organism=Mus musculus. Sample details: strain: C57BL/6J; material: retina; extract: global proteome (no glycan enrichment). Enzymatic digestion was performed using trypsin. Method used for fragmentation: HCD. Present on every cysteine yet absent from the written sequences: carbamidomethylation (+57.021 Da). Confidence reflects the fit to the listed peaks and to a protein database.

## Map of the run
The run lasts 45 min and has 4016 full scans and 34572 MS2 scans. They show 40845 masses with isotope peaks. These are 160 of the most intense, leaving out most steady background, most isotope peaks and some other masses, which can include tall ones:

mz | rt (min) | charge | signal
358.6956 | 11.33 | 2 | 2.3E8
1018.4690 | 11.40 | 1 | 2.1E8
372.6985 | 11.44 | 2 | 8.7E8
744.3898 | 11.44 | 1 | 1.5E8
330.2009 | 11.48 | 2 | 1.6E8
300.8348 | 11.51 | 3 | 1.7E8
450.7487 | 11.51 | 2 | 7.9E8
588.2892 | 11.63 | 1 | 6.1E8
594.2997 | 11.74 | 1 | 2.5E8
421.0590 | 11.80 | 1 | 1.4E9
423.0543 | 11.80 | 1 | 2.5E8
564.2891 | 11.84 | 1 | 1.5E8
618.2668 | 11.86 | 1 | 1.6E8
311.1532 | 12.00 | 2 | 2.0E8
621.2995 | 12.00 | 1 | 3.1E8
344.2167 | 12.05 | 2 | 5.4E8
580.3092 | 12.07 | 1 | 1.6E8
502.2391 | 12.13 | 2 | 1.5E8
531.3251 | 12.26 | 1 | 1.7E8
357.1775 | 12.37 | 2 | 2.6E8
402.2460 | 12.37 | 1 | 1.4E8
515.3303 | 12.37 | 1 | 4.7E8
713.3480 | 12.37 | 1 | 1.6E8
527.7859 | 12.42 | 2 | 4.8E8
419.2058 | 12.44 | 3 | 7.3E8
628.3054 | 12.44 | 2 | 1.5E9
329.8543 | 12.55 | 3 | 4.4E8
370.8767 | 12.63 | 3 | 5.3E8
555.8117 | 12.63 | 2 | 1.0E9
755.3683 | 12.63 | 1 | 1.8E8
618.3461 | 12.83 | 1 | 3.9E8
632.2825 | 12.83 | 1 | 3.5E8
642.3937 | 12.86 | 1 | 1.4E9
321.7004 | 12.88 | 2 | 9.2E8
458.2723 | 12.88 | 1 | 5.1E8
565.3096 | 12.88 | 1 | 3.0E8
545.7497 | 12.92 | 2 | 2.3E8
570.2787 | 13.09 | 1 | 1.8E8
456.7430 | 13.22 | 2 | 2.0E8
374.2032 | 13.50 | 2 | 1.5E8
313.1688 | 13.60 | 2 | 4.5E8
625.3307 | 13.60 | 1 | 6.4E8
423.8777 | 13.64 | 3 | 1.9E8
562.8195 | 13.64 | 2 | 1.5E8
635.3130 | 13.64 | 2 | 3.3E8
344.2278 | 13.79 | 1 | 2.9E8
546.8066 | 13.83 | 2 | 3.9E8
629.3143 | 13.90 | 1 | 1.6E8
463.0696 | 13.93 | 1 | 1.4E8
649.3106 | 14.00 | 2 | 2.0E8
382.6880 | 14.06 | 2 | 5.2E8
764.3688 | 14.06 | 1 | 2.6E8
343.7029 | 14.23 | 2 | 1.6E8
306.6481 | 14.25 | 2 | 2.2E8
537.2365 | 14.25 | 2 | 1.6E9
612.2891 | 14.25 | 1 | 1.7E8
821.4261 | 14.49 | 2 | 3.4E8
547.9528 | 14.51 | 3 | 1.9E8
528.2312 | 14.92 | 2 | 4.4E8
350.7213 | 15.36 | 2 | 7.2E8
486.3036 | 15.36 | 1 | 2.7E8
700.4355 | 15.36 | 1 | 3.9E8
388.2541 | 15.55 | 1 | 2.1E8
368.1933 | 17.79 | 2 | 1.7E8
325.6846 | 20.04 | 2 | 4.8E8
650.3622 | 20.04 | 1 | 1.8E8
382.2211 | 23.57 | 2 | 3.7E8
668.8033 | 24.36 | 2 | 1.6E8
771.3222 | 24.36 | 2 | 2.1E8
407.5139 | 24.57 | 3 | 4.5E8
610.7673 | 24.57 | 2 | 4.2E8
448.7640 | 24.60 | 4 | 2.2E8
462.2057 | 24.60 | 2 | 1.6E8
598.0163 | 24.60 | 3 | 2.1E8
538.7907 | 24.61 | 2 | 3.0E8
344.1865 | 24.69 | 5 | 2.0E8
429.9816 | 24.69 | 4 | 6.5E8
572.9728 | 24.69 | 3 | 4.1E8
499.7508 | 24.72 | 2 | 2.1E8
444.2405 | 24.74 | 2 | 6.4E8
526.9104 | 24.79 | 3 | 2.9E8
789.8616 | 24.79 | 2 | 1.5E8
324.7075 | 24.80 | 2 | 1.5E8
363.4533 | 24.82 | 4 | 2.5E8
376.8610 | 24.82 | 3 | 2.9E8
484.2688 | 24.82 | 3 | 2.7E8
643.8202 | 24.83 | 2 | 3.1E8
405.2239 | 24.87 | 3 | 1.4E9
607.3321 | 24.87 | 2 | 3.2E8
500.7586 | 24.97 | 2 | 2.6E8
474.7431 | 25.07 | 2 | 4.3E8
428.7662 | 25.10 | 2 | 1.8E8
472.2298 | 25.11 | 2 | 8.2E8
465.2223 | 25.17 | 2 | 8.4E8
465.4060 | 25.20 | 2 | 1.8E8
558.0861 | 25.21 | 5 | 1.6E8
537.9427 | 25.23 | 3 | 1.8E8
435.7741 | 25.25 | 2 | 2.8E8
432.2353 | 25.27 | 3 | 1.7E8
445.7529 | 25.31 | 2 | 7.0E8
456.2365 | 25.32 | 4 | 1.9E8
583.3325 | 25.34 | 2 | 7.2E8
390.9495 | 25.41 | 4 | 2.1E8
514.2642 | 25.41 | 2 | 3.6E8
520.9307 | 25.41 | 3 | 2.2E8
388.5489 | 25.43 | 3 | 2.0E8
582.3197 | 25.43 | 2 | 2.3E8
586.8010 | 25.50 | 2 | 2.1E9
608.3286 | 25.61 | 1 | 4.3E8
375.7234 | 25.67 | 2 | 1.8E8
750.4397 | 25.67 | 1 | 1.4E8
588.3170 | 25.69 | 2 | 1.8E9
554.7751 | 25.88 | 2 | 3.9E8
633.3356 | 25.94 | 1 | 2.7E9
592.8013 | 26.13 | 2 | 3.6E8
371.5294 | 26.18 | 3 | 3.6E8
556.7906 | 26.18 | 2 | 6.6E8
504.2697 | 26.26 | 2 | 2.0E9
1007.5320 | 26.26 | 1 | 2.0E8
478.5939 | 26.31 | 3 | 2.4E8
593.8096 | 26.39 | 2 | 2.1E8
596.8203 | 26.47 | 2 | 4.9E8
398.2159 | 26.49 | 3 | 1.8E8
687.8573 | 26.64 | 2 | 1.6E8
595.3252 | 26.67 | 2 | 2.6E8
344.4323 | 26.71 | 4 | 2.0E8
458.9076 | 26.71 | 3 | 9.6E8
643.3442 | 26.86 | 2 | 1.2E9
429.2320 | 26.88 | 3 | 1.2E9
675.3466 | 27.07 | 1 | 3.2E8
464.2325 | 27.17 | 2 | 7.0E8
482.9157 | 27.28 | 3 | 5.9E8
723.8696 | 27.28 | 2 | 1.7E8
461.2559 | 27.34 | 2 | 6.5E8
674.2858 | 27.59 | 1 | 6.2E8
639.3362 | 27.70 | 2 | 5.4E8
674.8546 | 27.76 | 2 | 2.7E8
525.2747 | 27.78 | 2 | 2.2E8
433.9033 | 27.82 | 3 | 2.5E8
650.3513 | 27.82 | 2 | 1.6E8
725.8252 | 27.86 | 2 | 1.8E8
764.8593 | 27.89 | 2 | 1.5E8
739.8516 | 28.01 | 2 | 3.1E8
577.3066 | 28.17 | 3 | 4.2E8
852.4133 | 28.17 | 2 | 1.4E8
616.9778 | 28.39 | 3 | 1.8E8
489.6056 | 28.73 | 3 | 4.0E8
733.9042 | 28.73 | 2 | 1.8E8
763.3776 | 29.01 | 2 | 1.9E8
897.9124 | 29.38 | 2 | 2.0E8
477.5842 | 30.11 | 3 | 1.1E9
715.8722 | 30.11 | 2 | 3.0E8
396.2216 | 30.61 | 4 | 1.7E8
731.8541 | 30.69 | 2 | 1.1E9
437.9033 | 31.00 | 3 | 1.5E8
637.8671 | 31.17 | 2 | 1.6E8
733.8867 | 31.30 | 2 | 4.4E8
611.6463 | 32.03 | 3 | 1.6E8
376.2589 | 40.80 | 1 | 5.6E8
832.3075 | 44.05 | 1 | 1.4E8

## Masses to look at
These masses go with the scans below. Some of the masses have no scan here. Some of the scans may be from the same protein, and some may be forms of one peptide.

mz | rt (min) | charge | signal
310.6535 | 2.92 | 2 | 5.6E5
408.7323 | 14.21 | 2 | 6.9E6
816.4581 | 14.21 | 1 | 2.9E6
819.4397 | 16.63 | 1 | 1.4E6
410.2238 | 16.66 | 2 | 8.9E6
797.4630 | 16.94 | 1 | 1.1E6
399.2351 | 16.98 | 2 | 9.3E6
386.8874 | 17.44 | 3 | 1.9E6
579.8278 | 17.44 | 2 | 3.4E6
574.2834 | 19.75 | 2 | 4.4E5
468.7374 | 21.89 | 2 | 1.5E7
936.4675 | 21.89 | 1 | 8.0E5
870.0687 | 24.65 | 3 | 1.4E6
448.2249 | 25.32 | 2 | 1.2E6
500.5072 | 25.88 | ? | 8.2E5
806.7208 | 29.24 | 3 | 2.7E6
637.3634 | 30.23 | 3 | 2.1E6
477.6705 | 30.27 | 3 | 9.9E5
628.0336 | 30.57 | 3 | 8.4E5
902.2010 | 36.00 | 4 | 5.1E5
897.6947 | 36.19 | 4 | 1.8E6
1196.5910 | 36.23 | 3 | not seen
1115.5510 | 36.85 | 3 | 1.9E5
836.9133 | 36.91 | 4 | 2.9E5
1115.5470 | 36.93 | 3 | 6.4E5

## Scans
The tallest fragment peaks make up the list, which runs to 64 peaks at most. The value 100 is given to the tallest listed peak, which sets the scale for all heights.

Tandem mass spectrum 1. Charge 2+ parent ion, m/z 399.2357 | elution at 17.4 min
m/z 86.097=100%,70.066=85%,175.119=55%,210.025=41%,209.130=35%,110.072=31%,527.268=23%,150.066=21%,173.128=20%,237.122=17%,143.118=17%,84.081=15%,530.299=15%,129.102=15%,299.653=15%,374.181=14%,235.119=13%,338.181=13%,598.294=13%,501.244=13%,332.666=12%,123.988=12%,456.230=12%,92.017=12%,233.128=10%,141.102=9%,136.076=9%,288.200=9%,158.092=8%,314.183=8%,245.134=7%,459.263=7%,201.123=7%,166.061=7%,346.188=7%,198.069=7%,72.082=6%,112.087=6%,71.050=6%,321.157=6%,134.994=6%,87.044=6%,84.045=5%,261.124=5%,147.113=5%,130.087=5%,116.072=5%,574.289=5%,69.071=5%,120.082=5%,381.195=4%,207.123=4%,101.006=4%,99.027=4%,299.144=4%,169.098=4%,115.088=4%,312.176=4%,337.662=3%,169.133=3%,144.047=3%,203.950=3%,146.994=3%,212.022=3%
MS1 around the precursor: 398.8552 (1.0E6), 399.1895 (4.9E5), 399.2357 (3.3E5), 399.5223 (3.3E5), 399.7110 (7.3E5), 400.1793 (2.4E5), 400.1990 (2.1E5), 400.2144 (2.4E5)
ID: GIPAGNIR
P(correct): 95%
Other possibilities: n/a
Annotated peaks:
86.10  imm(L/I)
70.07  imm(P)
175.12  y1
143.12  a2
530.30  y5
288.20  y2
158.09  y1-NH3
314.18  y6++
459.26  y4
112.09  imm(R-NH3)

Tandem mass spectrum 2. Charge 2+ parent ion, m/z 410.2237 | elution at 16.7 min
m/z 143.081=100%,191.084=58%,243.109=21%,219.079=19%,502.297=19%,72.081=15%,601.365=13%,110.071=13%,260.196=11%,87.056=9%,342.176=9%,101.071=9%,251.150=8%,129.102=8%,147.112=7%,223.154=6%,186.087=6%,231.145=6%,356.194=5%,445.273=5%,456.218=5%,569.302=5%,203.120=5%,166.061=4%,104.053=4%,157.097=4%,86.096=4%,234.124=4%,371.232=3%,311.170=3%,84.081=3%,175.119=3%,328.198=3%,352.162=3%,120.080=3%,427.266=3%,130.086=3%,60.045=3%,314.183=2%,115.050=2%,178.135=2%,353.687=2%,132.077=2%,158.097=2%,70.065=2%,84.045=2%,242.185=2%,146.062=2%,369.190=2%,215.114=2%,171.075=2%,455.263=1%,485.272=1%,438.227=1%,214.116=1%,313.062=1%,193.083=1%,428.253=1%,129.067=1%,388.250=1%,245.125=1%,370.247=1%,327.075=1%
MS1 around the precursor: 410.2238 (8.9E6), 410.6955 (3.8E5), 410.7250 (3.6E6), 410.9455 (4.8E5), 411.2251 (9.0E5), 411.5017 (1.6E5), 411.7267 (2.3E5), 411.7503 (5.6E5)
ID: SMVGGQLK
P(correct): 99%
Other possibilities: n/a
Annotated peaks:
191.08  a2
243.11  GGQ internal
219.08  b2
502.30  y5
72.08  imm(V)
601.37  y6
260.20  y2
342.18  VGGQ internal
101.07  imm(Q)
129.10  y1-H2O
147.11  y1
356.19  GGQL internal
445.27  y4
104.05  imm(M)
86.10  imm(L/I)
371.23  y3-NH3
84.08  imm(K-NH3)
427.27  y4-H2O
130.09  y1-NH3
60.05  a1
84.05  imm(Q-NH3)
242.19  y2-H2O
485.27  y5-NH3
214.12  VGG internal
428.25  y4-NH3
370.25  y3-H2O

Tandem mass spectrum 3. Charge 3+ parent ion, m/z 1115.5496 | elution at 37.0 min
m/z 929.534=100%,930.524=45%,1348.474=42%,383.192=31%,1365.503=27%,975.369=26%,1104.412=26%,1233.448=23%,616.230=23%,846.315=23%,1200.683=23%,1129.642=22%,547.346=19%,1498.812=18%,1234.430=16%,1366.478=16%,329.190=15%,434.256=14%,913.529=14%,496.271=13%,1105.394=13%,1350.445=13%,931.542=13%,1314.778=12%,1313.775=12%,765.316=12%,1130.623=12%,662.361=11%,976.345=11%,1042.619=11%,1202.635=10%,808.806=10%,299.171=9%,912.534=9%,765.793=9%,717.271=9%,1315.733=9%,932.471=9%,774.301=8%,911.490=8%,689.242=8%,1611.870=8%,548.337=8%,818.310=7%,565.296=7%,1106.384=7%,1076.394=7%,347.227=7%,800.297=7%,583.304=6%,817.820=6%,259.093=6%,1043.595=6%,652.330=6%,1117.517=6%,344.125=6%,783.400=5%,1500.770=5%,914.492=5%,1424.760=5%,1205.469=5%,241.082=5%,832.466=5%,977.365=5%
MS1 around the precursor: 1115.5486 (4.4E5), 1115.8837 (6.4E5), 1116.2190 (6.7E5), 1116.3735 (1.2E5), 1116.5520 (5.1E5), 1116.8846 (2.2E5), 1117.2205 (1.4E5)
ID: M[Oxidation]IEED[Dehydrated]TEEEEDKASVLGQLASLPGLDLSSLK
P(correct): 35%
Other possibilities: M[Oxidation]IE[Dehydrated]EDTEEEEDKASVLGQLASLPGLDLSSLK 20%; M[Oxidation]IEE[Dehydrated]DTEEEEDKASVLGQLASLPGLDLSSLK 20%
The fragments leave the site open.
Annotated peaks for the first candidate:
929.53  y9
1348.47  b11
383.19  PGLD internal
975.37  b8
1104.41  b9
1233.45  b10
616.23  b5
846.32  b7
1200.68  y12
1129.64  y11
547.35  y5
434.26  y4
1314.78  y13 iso1
1313.78  y13
662.36  y6
1042.62  y10
808.81  b14-H2O++
299.17  LGQ internal
765.79  b13-NH3++
717.27  b6
774.30  b13++
347.23  y3
583.30  PGLDLS internal
817.82  b14++
259.09  EE internal
241.08  EE-H2O internal
832.47  y8

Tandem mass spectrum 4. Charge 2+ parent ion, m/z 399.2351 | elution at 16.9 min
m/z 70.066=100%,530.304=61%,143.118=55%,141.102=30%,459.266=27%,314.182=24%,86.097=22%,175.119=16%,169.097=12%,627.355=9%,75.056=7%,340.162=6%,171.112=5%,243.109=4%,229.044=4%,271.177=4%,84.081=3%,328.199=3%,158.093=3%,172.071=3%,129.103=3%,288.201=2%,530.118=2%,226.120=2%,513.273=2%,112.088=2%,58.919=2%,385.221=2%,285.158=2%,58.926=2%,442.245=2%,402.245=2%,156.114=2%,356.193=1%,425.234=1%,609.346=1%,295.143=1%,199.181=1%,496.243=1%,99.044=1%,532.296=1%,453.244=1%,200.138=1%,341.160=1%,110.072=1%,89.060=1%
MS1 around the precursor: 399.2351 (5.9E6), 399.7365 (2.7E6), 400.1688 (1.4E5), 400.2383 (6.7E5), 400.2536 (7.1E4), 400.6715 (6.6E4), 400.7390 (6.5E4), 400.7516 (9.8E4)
Same precursor as scan 1. The peaks in common include that scan's y1, y2, y4, y5 and y6++.
ID: GIPAGNIR
P(correct): 98%
Other possibilities: n/a
Annotated peaks:
70.07  imm(P)
530.30  y5
143.12  a2
141.10  PA-CO internal
459.27  y4
314.18  y6++
86.10  imm(L/I)
175.12  y1
169.10  PA internal
627.36  y6
340.16  PAGN internal
171.11  b2
243.11  AGN internal
271.18  y2-NH3
158.09  y1-NH3
172.07  GN internal
288.20  y2
226.12  PAG internal
513.27  y5-NH3
112.09  imm(R-NH3)
385.22  y3-NH3
402.25  y3
356.19  AGNI internal
453.24  PAGNI internal

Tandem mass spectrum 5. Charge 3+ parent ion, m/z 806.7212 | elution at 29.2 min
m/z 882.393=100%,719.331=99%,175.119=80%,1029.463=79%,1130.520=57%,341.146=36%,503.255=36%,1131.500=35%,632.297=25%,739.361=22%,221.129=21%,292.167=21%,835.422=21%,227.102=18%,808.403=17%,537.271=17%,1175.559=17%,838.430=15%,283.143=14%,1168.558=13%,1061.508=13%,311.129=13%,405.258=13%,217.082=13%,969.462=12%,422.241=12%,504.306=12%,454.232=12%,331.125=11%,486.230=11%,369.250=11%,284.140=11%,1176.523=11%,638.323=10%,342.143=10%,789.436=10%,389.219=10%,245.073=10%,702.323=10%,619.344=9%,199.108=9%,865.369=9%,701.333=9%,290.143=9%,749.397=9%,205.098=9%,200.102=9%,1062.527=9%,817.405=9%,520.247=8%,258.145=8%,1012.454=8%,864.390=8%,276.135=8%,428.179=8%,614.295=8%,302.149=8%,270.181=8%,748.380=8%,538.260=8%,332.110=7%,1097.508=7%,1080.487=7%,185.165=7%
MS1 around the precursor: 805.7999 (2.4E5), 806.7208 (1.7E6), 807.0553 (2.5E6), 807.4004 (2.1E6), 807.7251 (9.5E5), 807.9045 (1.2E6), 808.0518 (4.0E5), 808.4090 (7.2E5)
ID: YKLVDESPENLTFYSENVDR
P(correct): 99%
Other possibilities: n/a
Annotated peaks:
882.39  y7
719.33  y6
175.12  y1
1029.46  y8
1130.52  y9
341.15  PEN internal
503.26  y4
632.30  y5
292.17  b2
835.42  b7
227.10  PE internal
1175.56  b10
1061.51  b9
217.08  ES internal
454.23  PENL internal
331.13  SEN internal
486.23  y4-NH3
389.22  y3
619.34  b5
199.11  PE-CO internal
865.37  y7-NH3
701.33  y6-H2O
290.14  y2
817.41  b7-H2O
1012.45  y8-NH3
864.39  y7-H2O
428.18  SPEN internal
614.30  y5-H2O
748.38  b6
332.11  DES internal

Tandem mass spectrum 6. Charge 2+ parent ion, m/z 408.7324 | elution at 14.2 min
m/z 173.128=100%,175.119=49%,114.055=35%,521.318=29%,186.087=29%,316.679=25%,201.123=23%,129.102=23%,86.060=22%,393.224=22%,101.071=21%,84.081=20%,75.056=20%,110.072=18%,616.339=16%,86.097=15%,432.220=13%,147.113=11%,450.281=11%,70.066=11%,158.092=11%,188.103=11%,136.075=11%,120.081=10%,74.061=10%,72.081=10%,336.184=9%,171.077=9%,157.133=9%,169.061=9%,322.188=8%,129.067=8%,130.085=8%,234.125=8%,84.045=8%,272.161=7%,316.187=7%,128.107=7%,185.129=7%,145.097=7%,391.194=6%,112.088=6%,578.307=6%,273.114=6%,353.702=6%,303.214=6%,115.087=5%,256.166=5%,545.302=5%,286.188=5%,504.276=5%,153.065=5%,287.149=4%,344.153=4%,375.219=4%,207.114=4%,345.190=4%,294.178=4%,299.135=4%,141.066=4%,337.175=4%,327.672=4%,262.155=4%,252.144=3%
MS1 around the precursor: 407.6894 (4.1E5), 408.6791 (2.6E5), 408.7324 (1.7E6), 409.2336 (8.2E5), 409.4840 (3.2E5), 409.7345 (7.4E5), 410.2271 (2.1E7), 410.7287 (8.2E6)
ID: TVAIAADR
P(correct): 98%
Other possibilities: n/a
Annotated peaks:
173.13  a2
175.12  y1
201.12  b2
616.34  y6
86.10  imm(L/I)
432.22  y4
158.09  y1-NH3
74.06  a1
72.08  imm(V)
272.16  b3
112.09  imm(R-NH3)
256.17  AIA internal
545.30  y5
344.15  y3-NH3

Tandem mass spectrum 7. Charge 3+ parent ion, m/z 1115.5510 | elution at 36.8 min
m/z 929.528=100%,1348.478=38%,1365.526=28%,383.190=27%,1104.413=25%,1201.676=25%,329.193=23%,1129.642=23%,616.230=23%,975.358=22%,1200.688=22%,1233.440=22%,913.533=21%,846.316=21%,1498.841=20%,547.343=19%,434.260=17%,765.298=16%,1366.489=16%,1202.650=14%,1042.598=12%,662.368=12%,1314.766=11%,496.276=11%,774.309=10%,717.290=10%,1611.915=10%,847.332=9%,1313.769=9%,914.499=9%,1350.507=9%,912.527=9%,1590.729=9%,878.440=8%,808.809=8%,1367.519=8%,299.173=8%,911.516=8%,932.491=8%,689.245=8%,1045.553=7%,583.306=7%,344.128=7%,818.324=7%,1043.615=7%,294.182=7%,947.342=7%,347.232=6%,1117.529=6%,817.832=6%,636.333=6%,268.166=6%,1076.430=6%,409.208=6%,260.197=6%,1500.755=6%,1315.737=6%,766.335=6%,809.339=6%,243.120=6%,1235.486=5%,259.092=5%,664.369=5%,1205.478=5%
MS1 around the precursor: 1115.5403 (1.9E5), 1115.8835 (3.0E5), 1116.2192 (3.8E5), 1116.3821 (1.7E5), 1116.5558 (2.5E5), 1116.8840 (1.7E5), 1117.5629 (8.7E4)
ID: M[Oxidation]IEED[Dehydrated]TEEEEDKASVLGQLASLPGLDLSSLK
P(correct): 35%
Other possibilities: M[Oxidation]IE[Dehydrated]EDTEEEEDKASVLGQLASLPGLDLSSLK 20%; M[Oxidation]IEE[Dehydrated]DTEEEEDKASVLGQLASLPGLDLSSLK 20%
The fragments leave the site open.
Annotated peaks for the first candidate:
929.53  y9
1348.48  b11
383.19  PGLD internal
1104.41  b9
1129.64  y11
616.23  b5
975.36  b8
1200.69  y12
1233.44  b10
846.32  b7
1498.84  y15
547.34  y5
434.26  y4
765.30  b13-H2O++
1042.60  y10
662.37  y6
1314.77  y13 iso1
496.28  PGLDL internal
774.31  b13++
1611.92  y16
1313.77  y13
912.53  y9-H2O iso1
1590.73  b30-H2O++
808.81  b14-H2O++
299.17  LGQ internal
911.52  y9-H2O
583.31  PGLDLS internal
818.32  a7
347.23  y3
817.83  b14++
268.17  LPG internal
260.20  y2
243.12  b2-H2O
259.09  EE internal

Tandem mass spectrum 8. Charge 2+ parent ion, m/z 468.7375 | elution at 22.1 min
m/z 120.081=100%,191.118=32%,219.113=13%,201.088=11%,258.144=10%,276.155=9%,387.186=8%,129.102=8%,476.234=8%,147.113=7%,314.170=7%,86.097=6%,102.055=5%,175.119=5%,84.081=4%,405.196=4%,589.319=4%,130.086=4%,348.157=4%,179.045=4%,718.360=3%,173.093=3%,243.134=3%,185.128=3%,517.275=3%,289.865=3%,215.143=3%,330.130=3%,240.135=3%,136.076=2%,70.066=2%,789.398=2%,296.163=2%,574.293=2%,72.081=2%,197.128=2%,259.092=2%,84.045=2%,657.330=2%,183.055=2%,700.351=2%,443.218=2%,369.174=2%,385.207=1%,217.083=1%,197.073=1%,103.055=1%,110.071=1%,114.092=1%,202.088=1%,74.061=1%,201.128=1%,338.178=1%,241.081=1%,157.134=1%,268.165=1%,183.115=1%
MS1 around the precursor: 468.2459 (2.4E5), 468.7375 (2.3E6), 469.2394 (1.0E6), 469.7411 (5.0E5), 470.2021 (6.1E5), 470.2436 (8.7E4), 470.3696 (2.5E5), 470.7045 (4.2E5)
ID: FAELAEEK
P(correct): 99%
Other possibilities: n/a
Annotated peaks:
120.08  imm(F)
191.12  a2
219.11  b2
201.09  AE internal
258.14  y2-H2O
276.16  y2
387.19  y3-H2O
129.10  y1-H2O
476.23  y4
147.11  y1
314.17  AEL internal
86.10  imm(L/I)
102.06  imm(E)
84.08  imm(K-NH3)
405.20  y3
589.32  y5
130.09  y1-NH3
348.16  b3
718.36  y6
173.09  AE-CO internal
243.13  EL internal
185.13  LA internal
330.13  AEE internal
789.40  y7
296.16  AEL-H2O internal
259.09  EE internal
84.05  imm(E-H2O)
700.35  y6-H2O
385.21  AELA internal
241.08  EE-H2O internal
157.13  LA-CO internal

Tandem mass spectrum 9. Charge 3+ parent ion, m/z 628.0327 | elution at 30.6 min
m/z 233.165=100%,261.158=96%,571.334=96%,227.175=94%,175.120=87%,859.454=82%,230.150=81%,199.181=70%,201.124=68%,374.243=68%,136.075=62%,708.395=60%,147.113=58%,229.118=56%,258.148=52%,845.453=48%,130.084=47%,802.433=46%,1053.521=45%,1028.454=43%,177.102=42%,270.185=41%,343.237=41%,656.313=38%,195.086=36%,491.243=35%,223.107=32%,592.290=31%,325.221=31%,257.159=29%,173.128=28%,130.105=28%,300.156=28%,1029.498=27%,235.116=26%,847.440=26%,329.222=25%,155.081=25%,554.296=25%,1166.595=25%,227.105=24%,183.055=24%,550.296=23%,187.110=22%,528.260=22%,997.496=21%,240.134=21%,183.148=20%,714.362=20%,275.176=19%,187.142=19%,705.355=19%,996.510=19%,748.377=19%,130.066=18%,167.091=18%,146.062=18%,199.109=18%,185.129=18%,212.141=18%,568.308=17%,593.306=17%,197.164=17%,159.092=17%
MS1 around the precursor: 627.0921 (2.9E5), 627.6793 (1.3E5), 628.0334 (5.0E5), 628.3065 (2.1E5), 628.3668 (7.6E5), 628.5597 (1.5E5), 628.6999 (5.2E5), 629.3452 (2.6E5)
ID: TKLLFILGHGPLTSEQK
P(correct): 99%
Other possibilities: n/a
Annotated peaks:
859.45  y8
230.15  b2
374.24  LLF internal
147.11  y1
258.15  y2-NH3
130.08  y1-NH3
802.43  y7
1053.52  y10
343.24  b3
491.24  y4
592.29  y5
325.22  b3-H2O
257.16  y2-H2O
1166.60  y11
275.18  y2
996.51  y9
212.14  b2-H2O

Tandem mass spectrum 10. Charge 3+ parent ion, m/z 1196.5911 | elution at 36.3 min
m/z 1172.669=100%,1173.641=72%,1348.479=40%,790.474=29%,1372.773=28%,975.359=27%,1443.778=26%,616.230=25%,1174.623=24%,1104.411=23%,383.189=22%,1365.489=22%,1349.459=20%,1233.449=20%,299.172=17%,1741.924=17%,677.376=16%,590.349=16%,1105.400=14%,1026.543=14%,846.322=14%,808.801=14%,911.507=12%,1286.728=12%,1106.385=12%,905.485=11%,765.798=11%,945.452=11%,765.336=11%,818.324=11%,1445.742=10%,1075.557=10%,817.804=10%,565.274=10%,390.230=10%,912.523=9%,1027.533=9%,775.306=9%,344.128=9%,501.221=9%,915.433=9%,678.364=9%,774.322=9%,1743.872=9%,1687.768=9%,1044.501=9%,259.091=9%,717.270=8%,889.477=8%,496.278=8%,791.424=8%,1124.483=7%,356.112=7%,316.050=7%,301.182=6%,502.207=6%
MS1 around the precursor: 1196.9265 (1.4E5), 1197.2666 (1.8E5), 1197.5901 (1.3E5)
ID: M[Oxidation]IEED[Dehydrated]TEEEEDKASVLGQLASLPGLDLSSLKDK
P(correct): 15%
Other possibilities: M[Oxidation]IE[Dehydrated]EDTEEEEDKASVLGQLASLPGLDLSSLKDK 10%; M[Oxidation]IEE[Dehydrated]DTEEEEDKASVLGQLASLPGLDLSSLKDK 10%
The fragments leave the site open.
Annotated peaks for the first candidate:
1172.67  y11
1348.48  b11
790.47  y7
1372.77  y13
975.36  b8
1443.78  y14
616.23  b5
1104.41  b9
1233.45  b10
299.17  LGQ internal
677.38  y6
590.35  y5
846.32  b7
808.80  b14-H2O++
905.49  y8
765.80  b13-NH3++
818.32  a7
390.23  y3
678.36  y13-NH3++
259.09  EE internal
717.27  b6
496.28  PGLDL internal
356.11  EED[Dehydrated] internal

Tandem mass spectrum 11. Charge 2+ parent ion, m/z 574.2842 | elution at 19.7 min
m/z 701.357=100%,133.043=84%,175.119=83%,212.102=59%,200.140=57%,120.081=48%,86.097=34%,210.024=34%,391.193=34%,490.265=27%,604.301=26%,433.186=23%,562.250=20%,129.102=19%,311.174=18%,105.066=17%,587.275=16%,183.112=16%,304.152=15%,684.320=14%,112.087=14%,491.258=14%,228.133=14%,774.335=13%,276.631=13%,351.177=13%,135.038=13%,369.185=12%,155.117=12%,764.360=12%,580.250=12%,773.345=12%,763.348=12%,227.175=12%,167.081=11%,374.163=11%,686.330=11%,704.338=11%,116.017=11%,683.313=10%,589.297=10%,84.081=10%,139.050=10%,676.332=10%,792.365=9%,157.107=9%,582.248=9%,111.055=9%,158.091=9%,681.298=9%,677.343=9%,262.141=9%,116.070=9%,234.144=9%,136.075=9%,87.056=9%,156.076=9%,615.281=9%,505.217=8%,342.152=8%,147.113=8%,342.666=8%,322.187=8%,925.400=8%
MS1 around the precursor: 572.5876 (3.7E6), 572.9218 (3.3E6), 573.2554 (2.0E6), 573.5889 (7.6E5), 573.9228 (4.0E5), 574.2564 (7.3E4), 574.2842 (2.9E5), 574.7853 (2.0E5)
ID: NLTGSLGGGEDK
P(correct): 90%
Other possibilities: n/a
Annotated peaks:
200.14  a2
86.10  imm(L/I)
562.25  y6
129.10  y1-H2O
311.17  b3-H2O
228.13  b2
84.08  imm(K-NH3)
262.14  y2
87.06  a1
505.22  y5
147.11  y1

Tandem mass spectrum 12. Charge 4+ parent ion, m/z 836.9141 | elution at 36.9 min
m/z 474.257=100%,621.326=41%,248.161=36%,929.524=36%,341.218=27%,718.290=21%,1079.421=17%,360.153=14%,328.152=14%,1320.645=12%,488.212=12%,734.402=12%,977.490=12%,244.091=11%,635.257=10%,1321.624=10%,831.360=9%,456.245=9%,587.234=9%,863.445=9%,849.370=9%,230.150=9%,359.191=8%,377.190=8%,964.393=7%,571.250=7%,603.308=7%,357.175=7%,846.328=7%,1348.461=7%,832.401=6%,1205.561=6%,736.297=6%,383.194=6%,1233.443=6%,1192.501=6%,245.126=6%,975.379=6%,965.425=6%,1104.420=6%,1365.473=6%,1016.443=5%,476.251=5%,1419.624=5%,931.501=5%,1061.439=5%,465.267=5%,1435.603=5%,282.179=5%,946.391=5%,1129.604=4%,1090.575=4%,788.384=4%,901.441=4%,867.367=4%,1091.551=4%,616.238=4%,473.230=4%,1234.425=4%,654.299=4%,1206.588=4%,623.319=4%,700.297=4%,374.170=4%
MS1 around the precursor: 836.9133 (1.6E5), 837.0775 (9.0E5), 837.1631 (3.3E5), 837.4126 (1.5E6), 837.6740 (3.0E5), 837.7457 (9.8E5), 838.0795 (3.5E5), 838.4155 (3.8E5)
ID: M[Oxidation]IEED[Dehydrated]TEEEEDKASVLGQLASLPGLDLSSLK
P(correct): 15%
Other possibilities: M[Oxidation]IE[Dehydrated]EDTEEEEDKASVLGQLASLPGLDLSSLK 5%; M[Oxidation]IEE[Dehydrated]DTEEEEDKASVLGQLASLPGLDLSSLK 5%
The fragments leave the site open.
Annotated peaks for the first candidate:
929.52  y9
846.33  b7
1348.46  b11
832.40  p-H2O++++
1233.44  b10
975.38  b8
1104.42  b9
1016.44  b18++
465.27  y9++
867.37  b15++
616.24  b5

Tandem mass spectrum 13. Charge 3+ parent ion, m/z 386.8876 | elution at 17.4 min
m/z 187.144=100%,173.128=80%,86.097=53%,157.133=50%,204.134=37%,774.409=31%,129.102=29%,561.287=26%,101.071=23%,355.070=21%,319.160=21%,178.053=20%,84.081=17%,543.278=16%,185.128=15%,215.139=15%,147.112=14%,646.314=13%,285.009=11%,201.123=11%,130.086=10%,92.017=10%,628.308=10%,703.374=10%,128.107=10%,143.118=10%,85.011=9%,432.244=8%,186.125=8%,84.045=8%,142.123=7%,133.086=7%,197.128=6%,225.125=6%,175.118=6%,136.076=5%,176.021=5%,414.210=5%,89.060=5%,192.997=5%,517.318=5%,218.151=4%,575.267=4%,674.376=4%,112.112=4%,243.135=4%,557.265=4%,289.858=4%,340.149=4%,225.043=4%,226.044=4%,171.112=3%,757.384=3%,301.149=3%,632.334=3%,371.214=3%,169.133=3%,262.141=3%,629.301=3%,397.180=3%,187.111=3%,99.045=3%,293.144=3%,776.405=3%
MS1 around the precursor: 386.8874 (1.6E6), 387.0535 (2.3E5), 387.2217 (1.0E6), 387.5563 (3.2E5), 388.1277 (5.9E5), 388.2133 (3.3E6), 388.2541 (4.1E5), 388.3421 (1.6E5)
ID: TVAIAADRVDK
P(correct): 99%
Other possibilities: n/a
Annotated peaks:
173.13  a2
86.10  imm(L/I)
774.41  y7
129.10  y1-H2O
84.08  imm(K-NH3)
147.11  y1
201.12  b2
130.09  y1-NH3
703.37  y6
414.21  AADR internal
757.38  y7-NH3
632.33  y5
262.14  y2

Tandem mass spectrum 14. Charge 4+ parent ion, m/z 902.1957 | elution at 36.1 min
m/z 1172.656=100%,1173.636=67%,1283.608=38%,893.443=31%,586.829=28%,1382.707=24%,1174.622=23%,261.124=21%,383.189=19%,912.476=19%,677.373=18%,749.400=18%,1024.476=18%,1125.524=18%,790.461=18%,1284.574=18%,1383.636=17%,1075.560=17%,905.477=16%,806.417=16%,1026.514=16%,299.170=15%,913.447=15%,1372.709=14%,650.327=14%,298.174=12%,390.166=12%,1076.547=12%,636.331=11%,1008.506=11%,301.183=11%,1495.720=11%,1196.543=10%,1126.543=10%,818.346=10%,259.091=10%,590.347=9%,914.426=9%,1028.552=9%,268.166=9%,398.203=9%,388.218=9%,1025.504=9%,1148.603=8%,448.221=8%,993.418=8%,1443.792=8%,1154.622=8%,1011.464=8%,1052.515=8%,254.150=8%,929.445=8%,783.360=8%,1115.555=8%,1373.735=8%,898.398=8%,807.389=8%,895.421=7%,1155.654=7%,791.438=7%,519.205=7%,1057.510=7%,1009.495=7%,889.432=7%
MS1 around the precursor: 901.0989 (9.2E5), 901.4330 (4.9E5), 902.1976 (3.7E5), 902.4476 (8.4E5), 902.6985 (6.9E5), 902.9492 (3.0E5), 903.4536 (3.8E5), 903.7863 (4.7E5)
ID: M[Oxidation]IEEDTEEEEDKASVLGQLASLPGLDLSSLKDK
P(correct): 90%
Other possibilities: n/a
Annotated peaks:
1172.66  y11
586.83  y11++
261.12  b2
383.19  PGLD internal
677.37  y6
790.46  y7
905.48  y8
299.17  LGQ internal
298.17  SLP internal
390.17  b3
590.35  y5
1443.79  y14
1154.62  y11-H2O
1115.56  b31+++
519.21  b4

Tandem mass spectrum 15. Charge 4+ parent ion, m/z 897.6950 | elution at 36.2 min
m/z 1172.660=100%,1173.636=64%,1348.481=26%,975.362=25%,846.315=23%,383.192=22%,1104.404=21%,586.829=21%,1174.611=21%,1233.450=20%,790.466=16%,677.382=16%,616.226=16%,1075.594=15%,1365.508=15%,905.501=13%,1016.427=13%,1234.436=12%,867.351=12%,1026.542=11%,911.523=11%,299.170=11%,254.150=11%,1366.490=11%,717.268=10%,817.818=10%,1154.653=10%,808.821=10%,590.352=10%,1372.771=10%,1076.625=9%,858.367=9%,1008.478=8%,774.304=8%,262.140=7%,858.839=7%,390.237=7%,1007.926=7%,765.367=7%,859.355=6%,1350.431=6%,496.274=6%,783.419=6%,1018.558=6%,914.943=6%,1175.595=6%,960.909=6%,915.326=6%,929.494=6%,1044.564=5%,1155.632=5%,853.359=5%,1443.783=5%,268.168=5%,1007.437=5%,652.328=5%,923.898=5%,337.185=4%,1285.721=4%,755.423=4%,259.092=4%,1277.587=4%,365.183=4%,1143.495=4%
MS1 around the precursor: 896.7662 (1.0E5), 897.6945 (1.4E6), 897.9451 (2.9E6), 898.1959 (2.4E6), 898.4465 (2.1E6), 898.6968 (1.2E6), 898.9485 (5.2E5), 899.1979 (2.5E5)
ID: M[Oxidation]IEED[Dehydrated]TEEEEDKASVLGQLASLPGLDLSSLKDK
P(correct): 35%
Other possibilities: M[Oxidation]IE[Dehydrated]EDTEEEEDKASVLGQLASLPGLDLSSLKDK 20%; M[Oxidation]IEE[Dehydrated]DTEEEEDKASVLGQLASLPGLDLSSLKDK 20%
The fragments leave the site open.
Annotated peaks for the first candidate:
1172.66  y11
1348.48  b11
975.36  b8
846.32  b7
383.19  PGLD internal
1104.40  b9
586.83  y11++
1233.45  b10
790.47  y7
677.38  y6
616.23  b5
1075.59  y10
905.50  y8
1016.43  b18++
867.35  b15++
299.17  LGQ internal
717.27  b6
817.82  b14++
1154.65  y11-H2O
808.82  b14-H2O++
590.35  y5
1372.77  y13
858.37  b15-H2O++
774.30  b13++
262.14  y2
858.84  b15-NH3++
390.24  y3
1007.93  b18-NH3++
496.27  PGLDL internal
1018.56  y9
1155.63  y11-NH3
1443.78  y14
1007.44  b18-H2O++
923.90  b16++
1285.72  y12
259.09  EE internal
1143.50  b21-NH3++

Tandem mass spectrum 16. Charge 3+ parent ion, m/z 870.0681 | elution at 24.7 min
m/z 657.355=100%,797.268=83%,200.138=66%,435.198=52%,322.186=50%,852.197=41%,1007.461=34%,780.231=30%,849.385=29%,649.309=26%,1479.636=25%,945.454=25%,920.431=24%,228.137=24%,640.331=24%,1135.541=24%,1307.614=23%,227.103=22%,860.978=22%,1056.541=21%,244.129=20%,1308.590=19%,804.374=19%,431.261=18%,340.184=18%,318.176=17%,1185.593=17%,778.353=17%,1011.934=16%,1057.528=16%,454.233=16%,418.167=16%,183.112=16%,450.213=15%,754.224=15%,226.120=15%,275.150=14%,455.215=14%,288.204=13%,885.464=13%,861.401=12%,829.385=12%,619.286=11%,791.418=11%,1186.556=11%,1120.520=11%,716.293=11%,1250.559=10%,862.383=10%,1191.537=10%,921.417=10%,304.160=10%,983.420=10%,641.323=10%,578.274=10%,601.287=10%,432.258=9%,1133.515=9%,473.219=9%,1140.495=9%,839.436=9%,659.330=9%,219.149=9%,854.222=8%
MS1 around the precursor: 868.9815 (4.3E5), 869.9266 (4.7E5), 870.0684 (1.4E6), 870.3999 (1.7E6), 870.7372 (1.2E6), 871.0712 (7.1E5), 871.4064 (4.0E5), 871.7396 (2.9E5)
ID: NLTGSLGGGEDKGDGDKSAAEAQGMSR
P(correct): 99%
Other possibilities: n/a
Annotated peaks:
200.14  a2
1007.46  y10
849.39  y8
649.31  y6
1479.64  y15
920.43  y9
228.14  b2
1135.54  y11
1307.61  y13
804.37  y16++
778.35  y7
1011.93  y21++
450.21  y4
1186.56  b13
1250.56  y12
983.42  y20++
578.27  y5
1140.50  y24++

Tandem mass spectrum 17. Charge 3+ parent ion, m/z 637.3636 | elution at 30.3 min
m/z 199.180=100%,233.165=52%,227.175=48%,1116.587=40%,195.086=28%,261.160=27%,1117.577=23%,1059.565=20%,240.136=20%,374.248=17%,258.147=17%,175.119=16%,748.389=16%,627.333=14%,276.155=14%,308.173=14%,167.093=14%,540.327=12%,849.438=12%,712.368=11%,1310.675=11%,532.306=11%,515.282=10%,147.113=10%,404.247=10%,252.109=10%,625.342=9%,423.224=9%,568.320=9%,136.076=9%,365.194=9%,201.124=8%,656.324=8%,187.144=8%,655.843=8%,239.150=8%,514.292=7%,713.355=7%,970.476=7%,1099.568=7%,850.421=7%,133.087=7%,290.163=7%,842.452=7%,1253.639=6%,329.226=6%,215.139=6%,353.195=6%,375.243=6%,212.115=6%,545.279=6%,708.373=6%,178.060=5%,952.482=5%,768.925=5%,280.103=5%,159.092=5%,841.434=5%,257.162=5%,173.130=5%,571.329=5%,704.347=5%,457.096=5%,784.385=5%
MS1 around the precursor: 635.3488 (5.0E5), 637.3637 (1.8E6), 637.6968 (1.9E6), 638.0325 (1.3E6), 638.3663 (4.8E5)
ID: LLFILGHGPLTSEQKEK
P(correct): 99%
Other possibilities: n/a
Annotated peaks:
199.18  a2
233.17  LF-CO internal
227.18  b2
1116.59  y10
195.09  GH internal
261.16  LF internal
1059.57  y9
374.25  b3
258.15  y2-H2O
748.39  y6
627.33  y11++
276.16  y2
308.17  LGH internal
167.09  GH-CO internal
849.44  y7
712.37  y13++
1310.68  y12
532.31  y4
515.28  y4-NH3
147.11  y1
404.25  y3
252.11  GHG internal
365.19  LGHG internal
656.32  PLTSEQ internal
187.14  LT-CO internal
655.84  y12++
514.29  y4-H2O
1099.57  y10-NH3
842.45  y15++
1253.64  y11
215.14  LT internal
768.93  y14++
257.16  QK internal

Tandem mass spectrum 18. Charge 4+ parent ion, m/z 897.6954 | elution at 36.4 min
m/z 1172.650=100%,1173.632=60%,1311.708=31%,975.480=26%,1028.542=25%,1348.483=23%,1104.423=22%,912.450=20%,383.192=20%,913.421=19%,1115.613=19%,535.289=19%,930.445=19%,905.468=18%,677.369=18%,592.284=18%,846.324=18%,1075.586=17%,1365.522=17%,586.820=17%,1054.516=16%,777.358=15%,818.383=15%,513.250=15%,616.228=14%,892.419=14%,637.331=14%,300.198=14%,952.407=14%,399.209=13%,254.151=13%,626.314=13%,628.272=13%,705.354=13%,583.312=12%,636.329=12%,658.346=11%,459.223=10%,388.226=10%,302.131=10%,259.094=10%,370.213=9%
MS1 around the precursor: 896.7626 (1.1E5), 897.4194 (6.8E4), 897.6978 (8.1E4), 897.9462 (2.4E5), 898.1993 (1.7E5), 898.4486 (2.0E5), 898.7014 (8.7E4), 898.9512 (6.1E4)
ID: M[Oxidation]IEED[Dehydrated]TEEEEDKASVLGQLASLPGLDLSSLKDK
P(correct): 15%
Other possibilities: M[Oxidation]IE[Dehydrated]EDTEEEEDKASVLGQLASLPGLDLSSLKDK 5%; M[Oxidation]IEE[Dehydrated]DTEEEEDKASVLGQLASLPGLDLSSLKDK 5%
The fragments leave the site open.
Annotated peaks for the first candidate:
1172.65  y11
1348.48  b11
1104.42  b9
383.19  PGLD internal
846.32  b7
1075.59  y10
586.82  y11++
616.23  b5
952.41  b17++
583.31  PGLDLS internal

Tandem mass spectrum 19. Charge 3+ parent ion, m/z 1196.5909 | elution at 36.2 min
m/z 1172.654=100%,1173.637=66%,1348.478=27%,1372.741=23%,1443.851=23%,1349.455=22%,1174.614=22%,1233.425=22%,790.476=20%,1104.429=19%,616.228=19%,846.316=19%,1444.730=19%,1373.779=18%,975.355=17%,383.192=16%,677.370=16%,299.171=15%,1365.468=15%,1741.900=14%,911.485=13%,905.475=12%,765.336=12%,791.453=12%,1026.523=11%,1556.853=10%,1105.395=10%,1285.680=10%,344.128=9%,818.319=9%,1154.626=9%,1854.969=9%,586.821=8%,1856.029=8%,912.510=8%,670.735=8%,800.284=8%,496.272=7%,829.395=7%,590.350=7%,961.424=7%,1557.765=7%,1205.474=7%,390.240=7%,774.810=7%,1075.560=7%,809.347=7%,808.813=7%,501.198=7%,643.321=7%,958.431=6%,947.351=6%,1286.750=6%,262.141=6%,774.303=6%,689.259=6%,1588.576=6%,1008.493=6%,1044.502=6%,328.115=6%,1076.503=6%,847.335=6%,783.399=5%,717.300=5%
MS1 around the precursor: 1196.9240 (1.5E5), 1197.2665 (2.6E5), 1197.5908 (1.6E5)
ID: M[Oxidation]IE[Dehydrated]EDTEEEEDKASVLGQLASLPGLDLSSLKDK
P(correct): 15%
Other possibilities: M[Oxidation]IEE[Dehydrated]DTEEEEDKASVLGQLASLPGLDLSSLKDK 15%; M[Oxidation]IEED[Dehydrated]TEEEEDKASVLGQLASLPGLDLSSLKDK 10%
The fragments leave the site open.
Annotated peaks for the first candidate:
1172.65  y11
1348.48  b11
1233.43  b10
790.48  y7
616.23  b5
846.32  b7
975.36  b8
383.19  PGLD internal
677.37  y6
299.17  LGQ internal
818.32  a7
1154.63  y11-H2O
586.82  y11++
496.27  PGLDL internal
590.35  y5
390.24  y3
774.81  b13++ iso1
808.81  b14-H2O++
501.20  b4
262.14  y2
774.30  b13++

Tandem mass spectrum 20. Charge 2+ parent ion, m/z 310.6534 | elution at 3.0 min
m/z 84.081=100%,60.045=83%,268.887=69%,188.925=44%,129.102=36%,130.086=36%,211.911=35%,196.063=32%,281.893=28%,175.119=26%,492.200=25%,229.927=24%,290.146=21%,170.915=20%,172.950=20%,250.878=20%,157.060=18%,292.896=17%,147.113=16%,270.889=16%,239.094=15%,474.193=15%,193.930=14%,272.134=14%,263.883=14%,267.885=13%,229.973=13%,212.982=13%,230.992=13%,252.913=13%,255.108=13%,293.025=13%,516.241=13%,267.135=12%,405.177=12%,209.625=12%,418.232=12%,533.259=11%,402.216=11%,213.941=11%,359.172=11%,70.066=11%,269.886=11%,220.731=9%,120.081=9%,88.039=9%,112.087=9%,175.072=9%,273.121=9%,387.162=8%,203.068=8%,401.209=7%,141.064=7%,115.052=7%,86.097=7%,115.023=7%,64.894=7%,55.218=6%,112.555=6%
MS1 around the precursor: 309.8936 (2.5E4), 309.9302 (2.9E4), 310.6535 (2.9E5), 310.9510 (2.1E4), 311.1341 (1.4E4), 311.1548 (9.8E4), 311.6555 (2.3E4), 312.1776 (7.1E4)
ID: unassigned

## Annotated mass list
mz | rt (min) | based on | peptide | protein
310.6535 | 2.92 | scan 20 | not assigned | -
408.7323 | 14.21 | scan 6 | TVAIAADR | Obp1a
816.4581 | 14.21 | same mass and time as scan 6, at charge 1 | TVAIAADR | Obp1a
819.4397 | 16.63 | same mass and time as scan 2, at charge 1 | SMVGGQLK | Cplx3
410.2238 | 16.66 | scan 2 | SMVGGQLK | Cplx3
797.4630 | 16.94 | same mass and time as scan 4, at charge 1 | GIPAGNIR | Obp1a (or a close relative)
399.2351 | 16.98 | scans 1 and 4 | GIPAGNIR | Obp1a (or a close relative)
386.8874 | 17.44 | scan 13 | TVAIAADRVDK | Obp1a
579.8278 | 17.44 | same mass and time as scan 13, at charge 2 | TVAIAADRVDK | Obp1a
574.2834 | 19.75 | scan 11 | NLTGSLGGGEDK | Cplx3
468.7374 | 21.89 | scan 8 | FAELAEEK | Obp1a
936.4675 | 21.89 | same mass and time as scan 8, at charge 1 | FAELAEEK | Obp1a
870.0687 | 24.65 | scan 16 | NLTGSLGGGEDKGDGDKSAAEAQGMSR | Cplx3
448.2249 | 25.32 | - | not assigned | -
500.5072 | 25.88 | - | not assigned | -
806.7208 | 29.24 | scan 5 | YKLVDESPENLTFYSENVDR | Obp1a
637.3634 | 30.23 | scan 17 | LLFILGHGPLTSEQKEK | Obp1a
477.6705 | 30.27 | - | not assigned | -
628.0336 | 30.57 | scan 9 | TKLLFILGHGPLTSEQK | Obp1a
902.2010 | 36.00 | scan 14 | M[Oxidation]IEEDTEEEEDKASVLGQLASLPGLDLSSLKDK | Cplx3
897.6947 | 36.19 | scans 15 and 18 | M[Oxidation]IEED[Dehydrated]TEEEEDKASVLGQLASLPGLDLSSLKDK (only a guess) | Cplx3, if the peptide is right
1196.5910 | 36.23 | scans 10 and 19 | M[Oxidation]IEED[Dehydrated]TEEEEDKASVLGQLASLPGLDLSSLKDK (only a guess) | Cplx3, if the peptide is right
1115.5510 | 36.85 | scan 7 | M[Oxidation]IEED[Dehydrated]TEEEEDKASVLGQLASLPGLDLSSLK (only a guess) | Cplx3, if the peptide is right
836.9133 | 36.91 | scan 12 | M[Oxidation]IEED[Dehydrated]TEEEEDKASVLGQLASLPGLDLSSLK (only a guess) | Cplx3, if the peptide is right
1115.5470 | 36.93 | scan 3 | M[Oxidation]IEED[Dehydrated]TEEEEDKASVLGQLASLPGLDLSSLK (only a guess) | Cplx3, if the peptide is right

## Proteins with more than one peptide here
- Scans 1, 4, 5, 6, 8, 9, 13 and 17: 7 peptides of Odorant-binding protein 1a (Obp1a, Q9D3H2). These scans cover residues 24-34, 95-114 and 119-153 of its 163 residues. 1 of the peptides could also come from a close relative.
- Scans 2, 11, 14 and 16: 4 peptides of Complexin-3 (Cplx3, Q8R1B5). These scans cover residues 7-41 and 108-140 of its 158 residues. Scans 3, 7, 10, 12, 15, 18 and 19 may belong here too.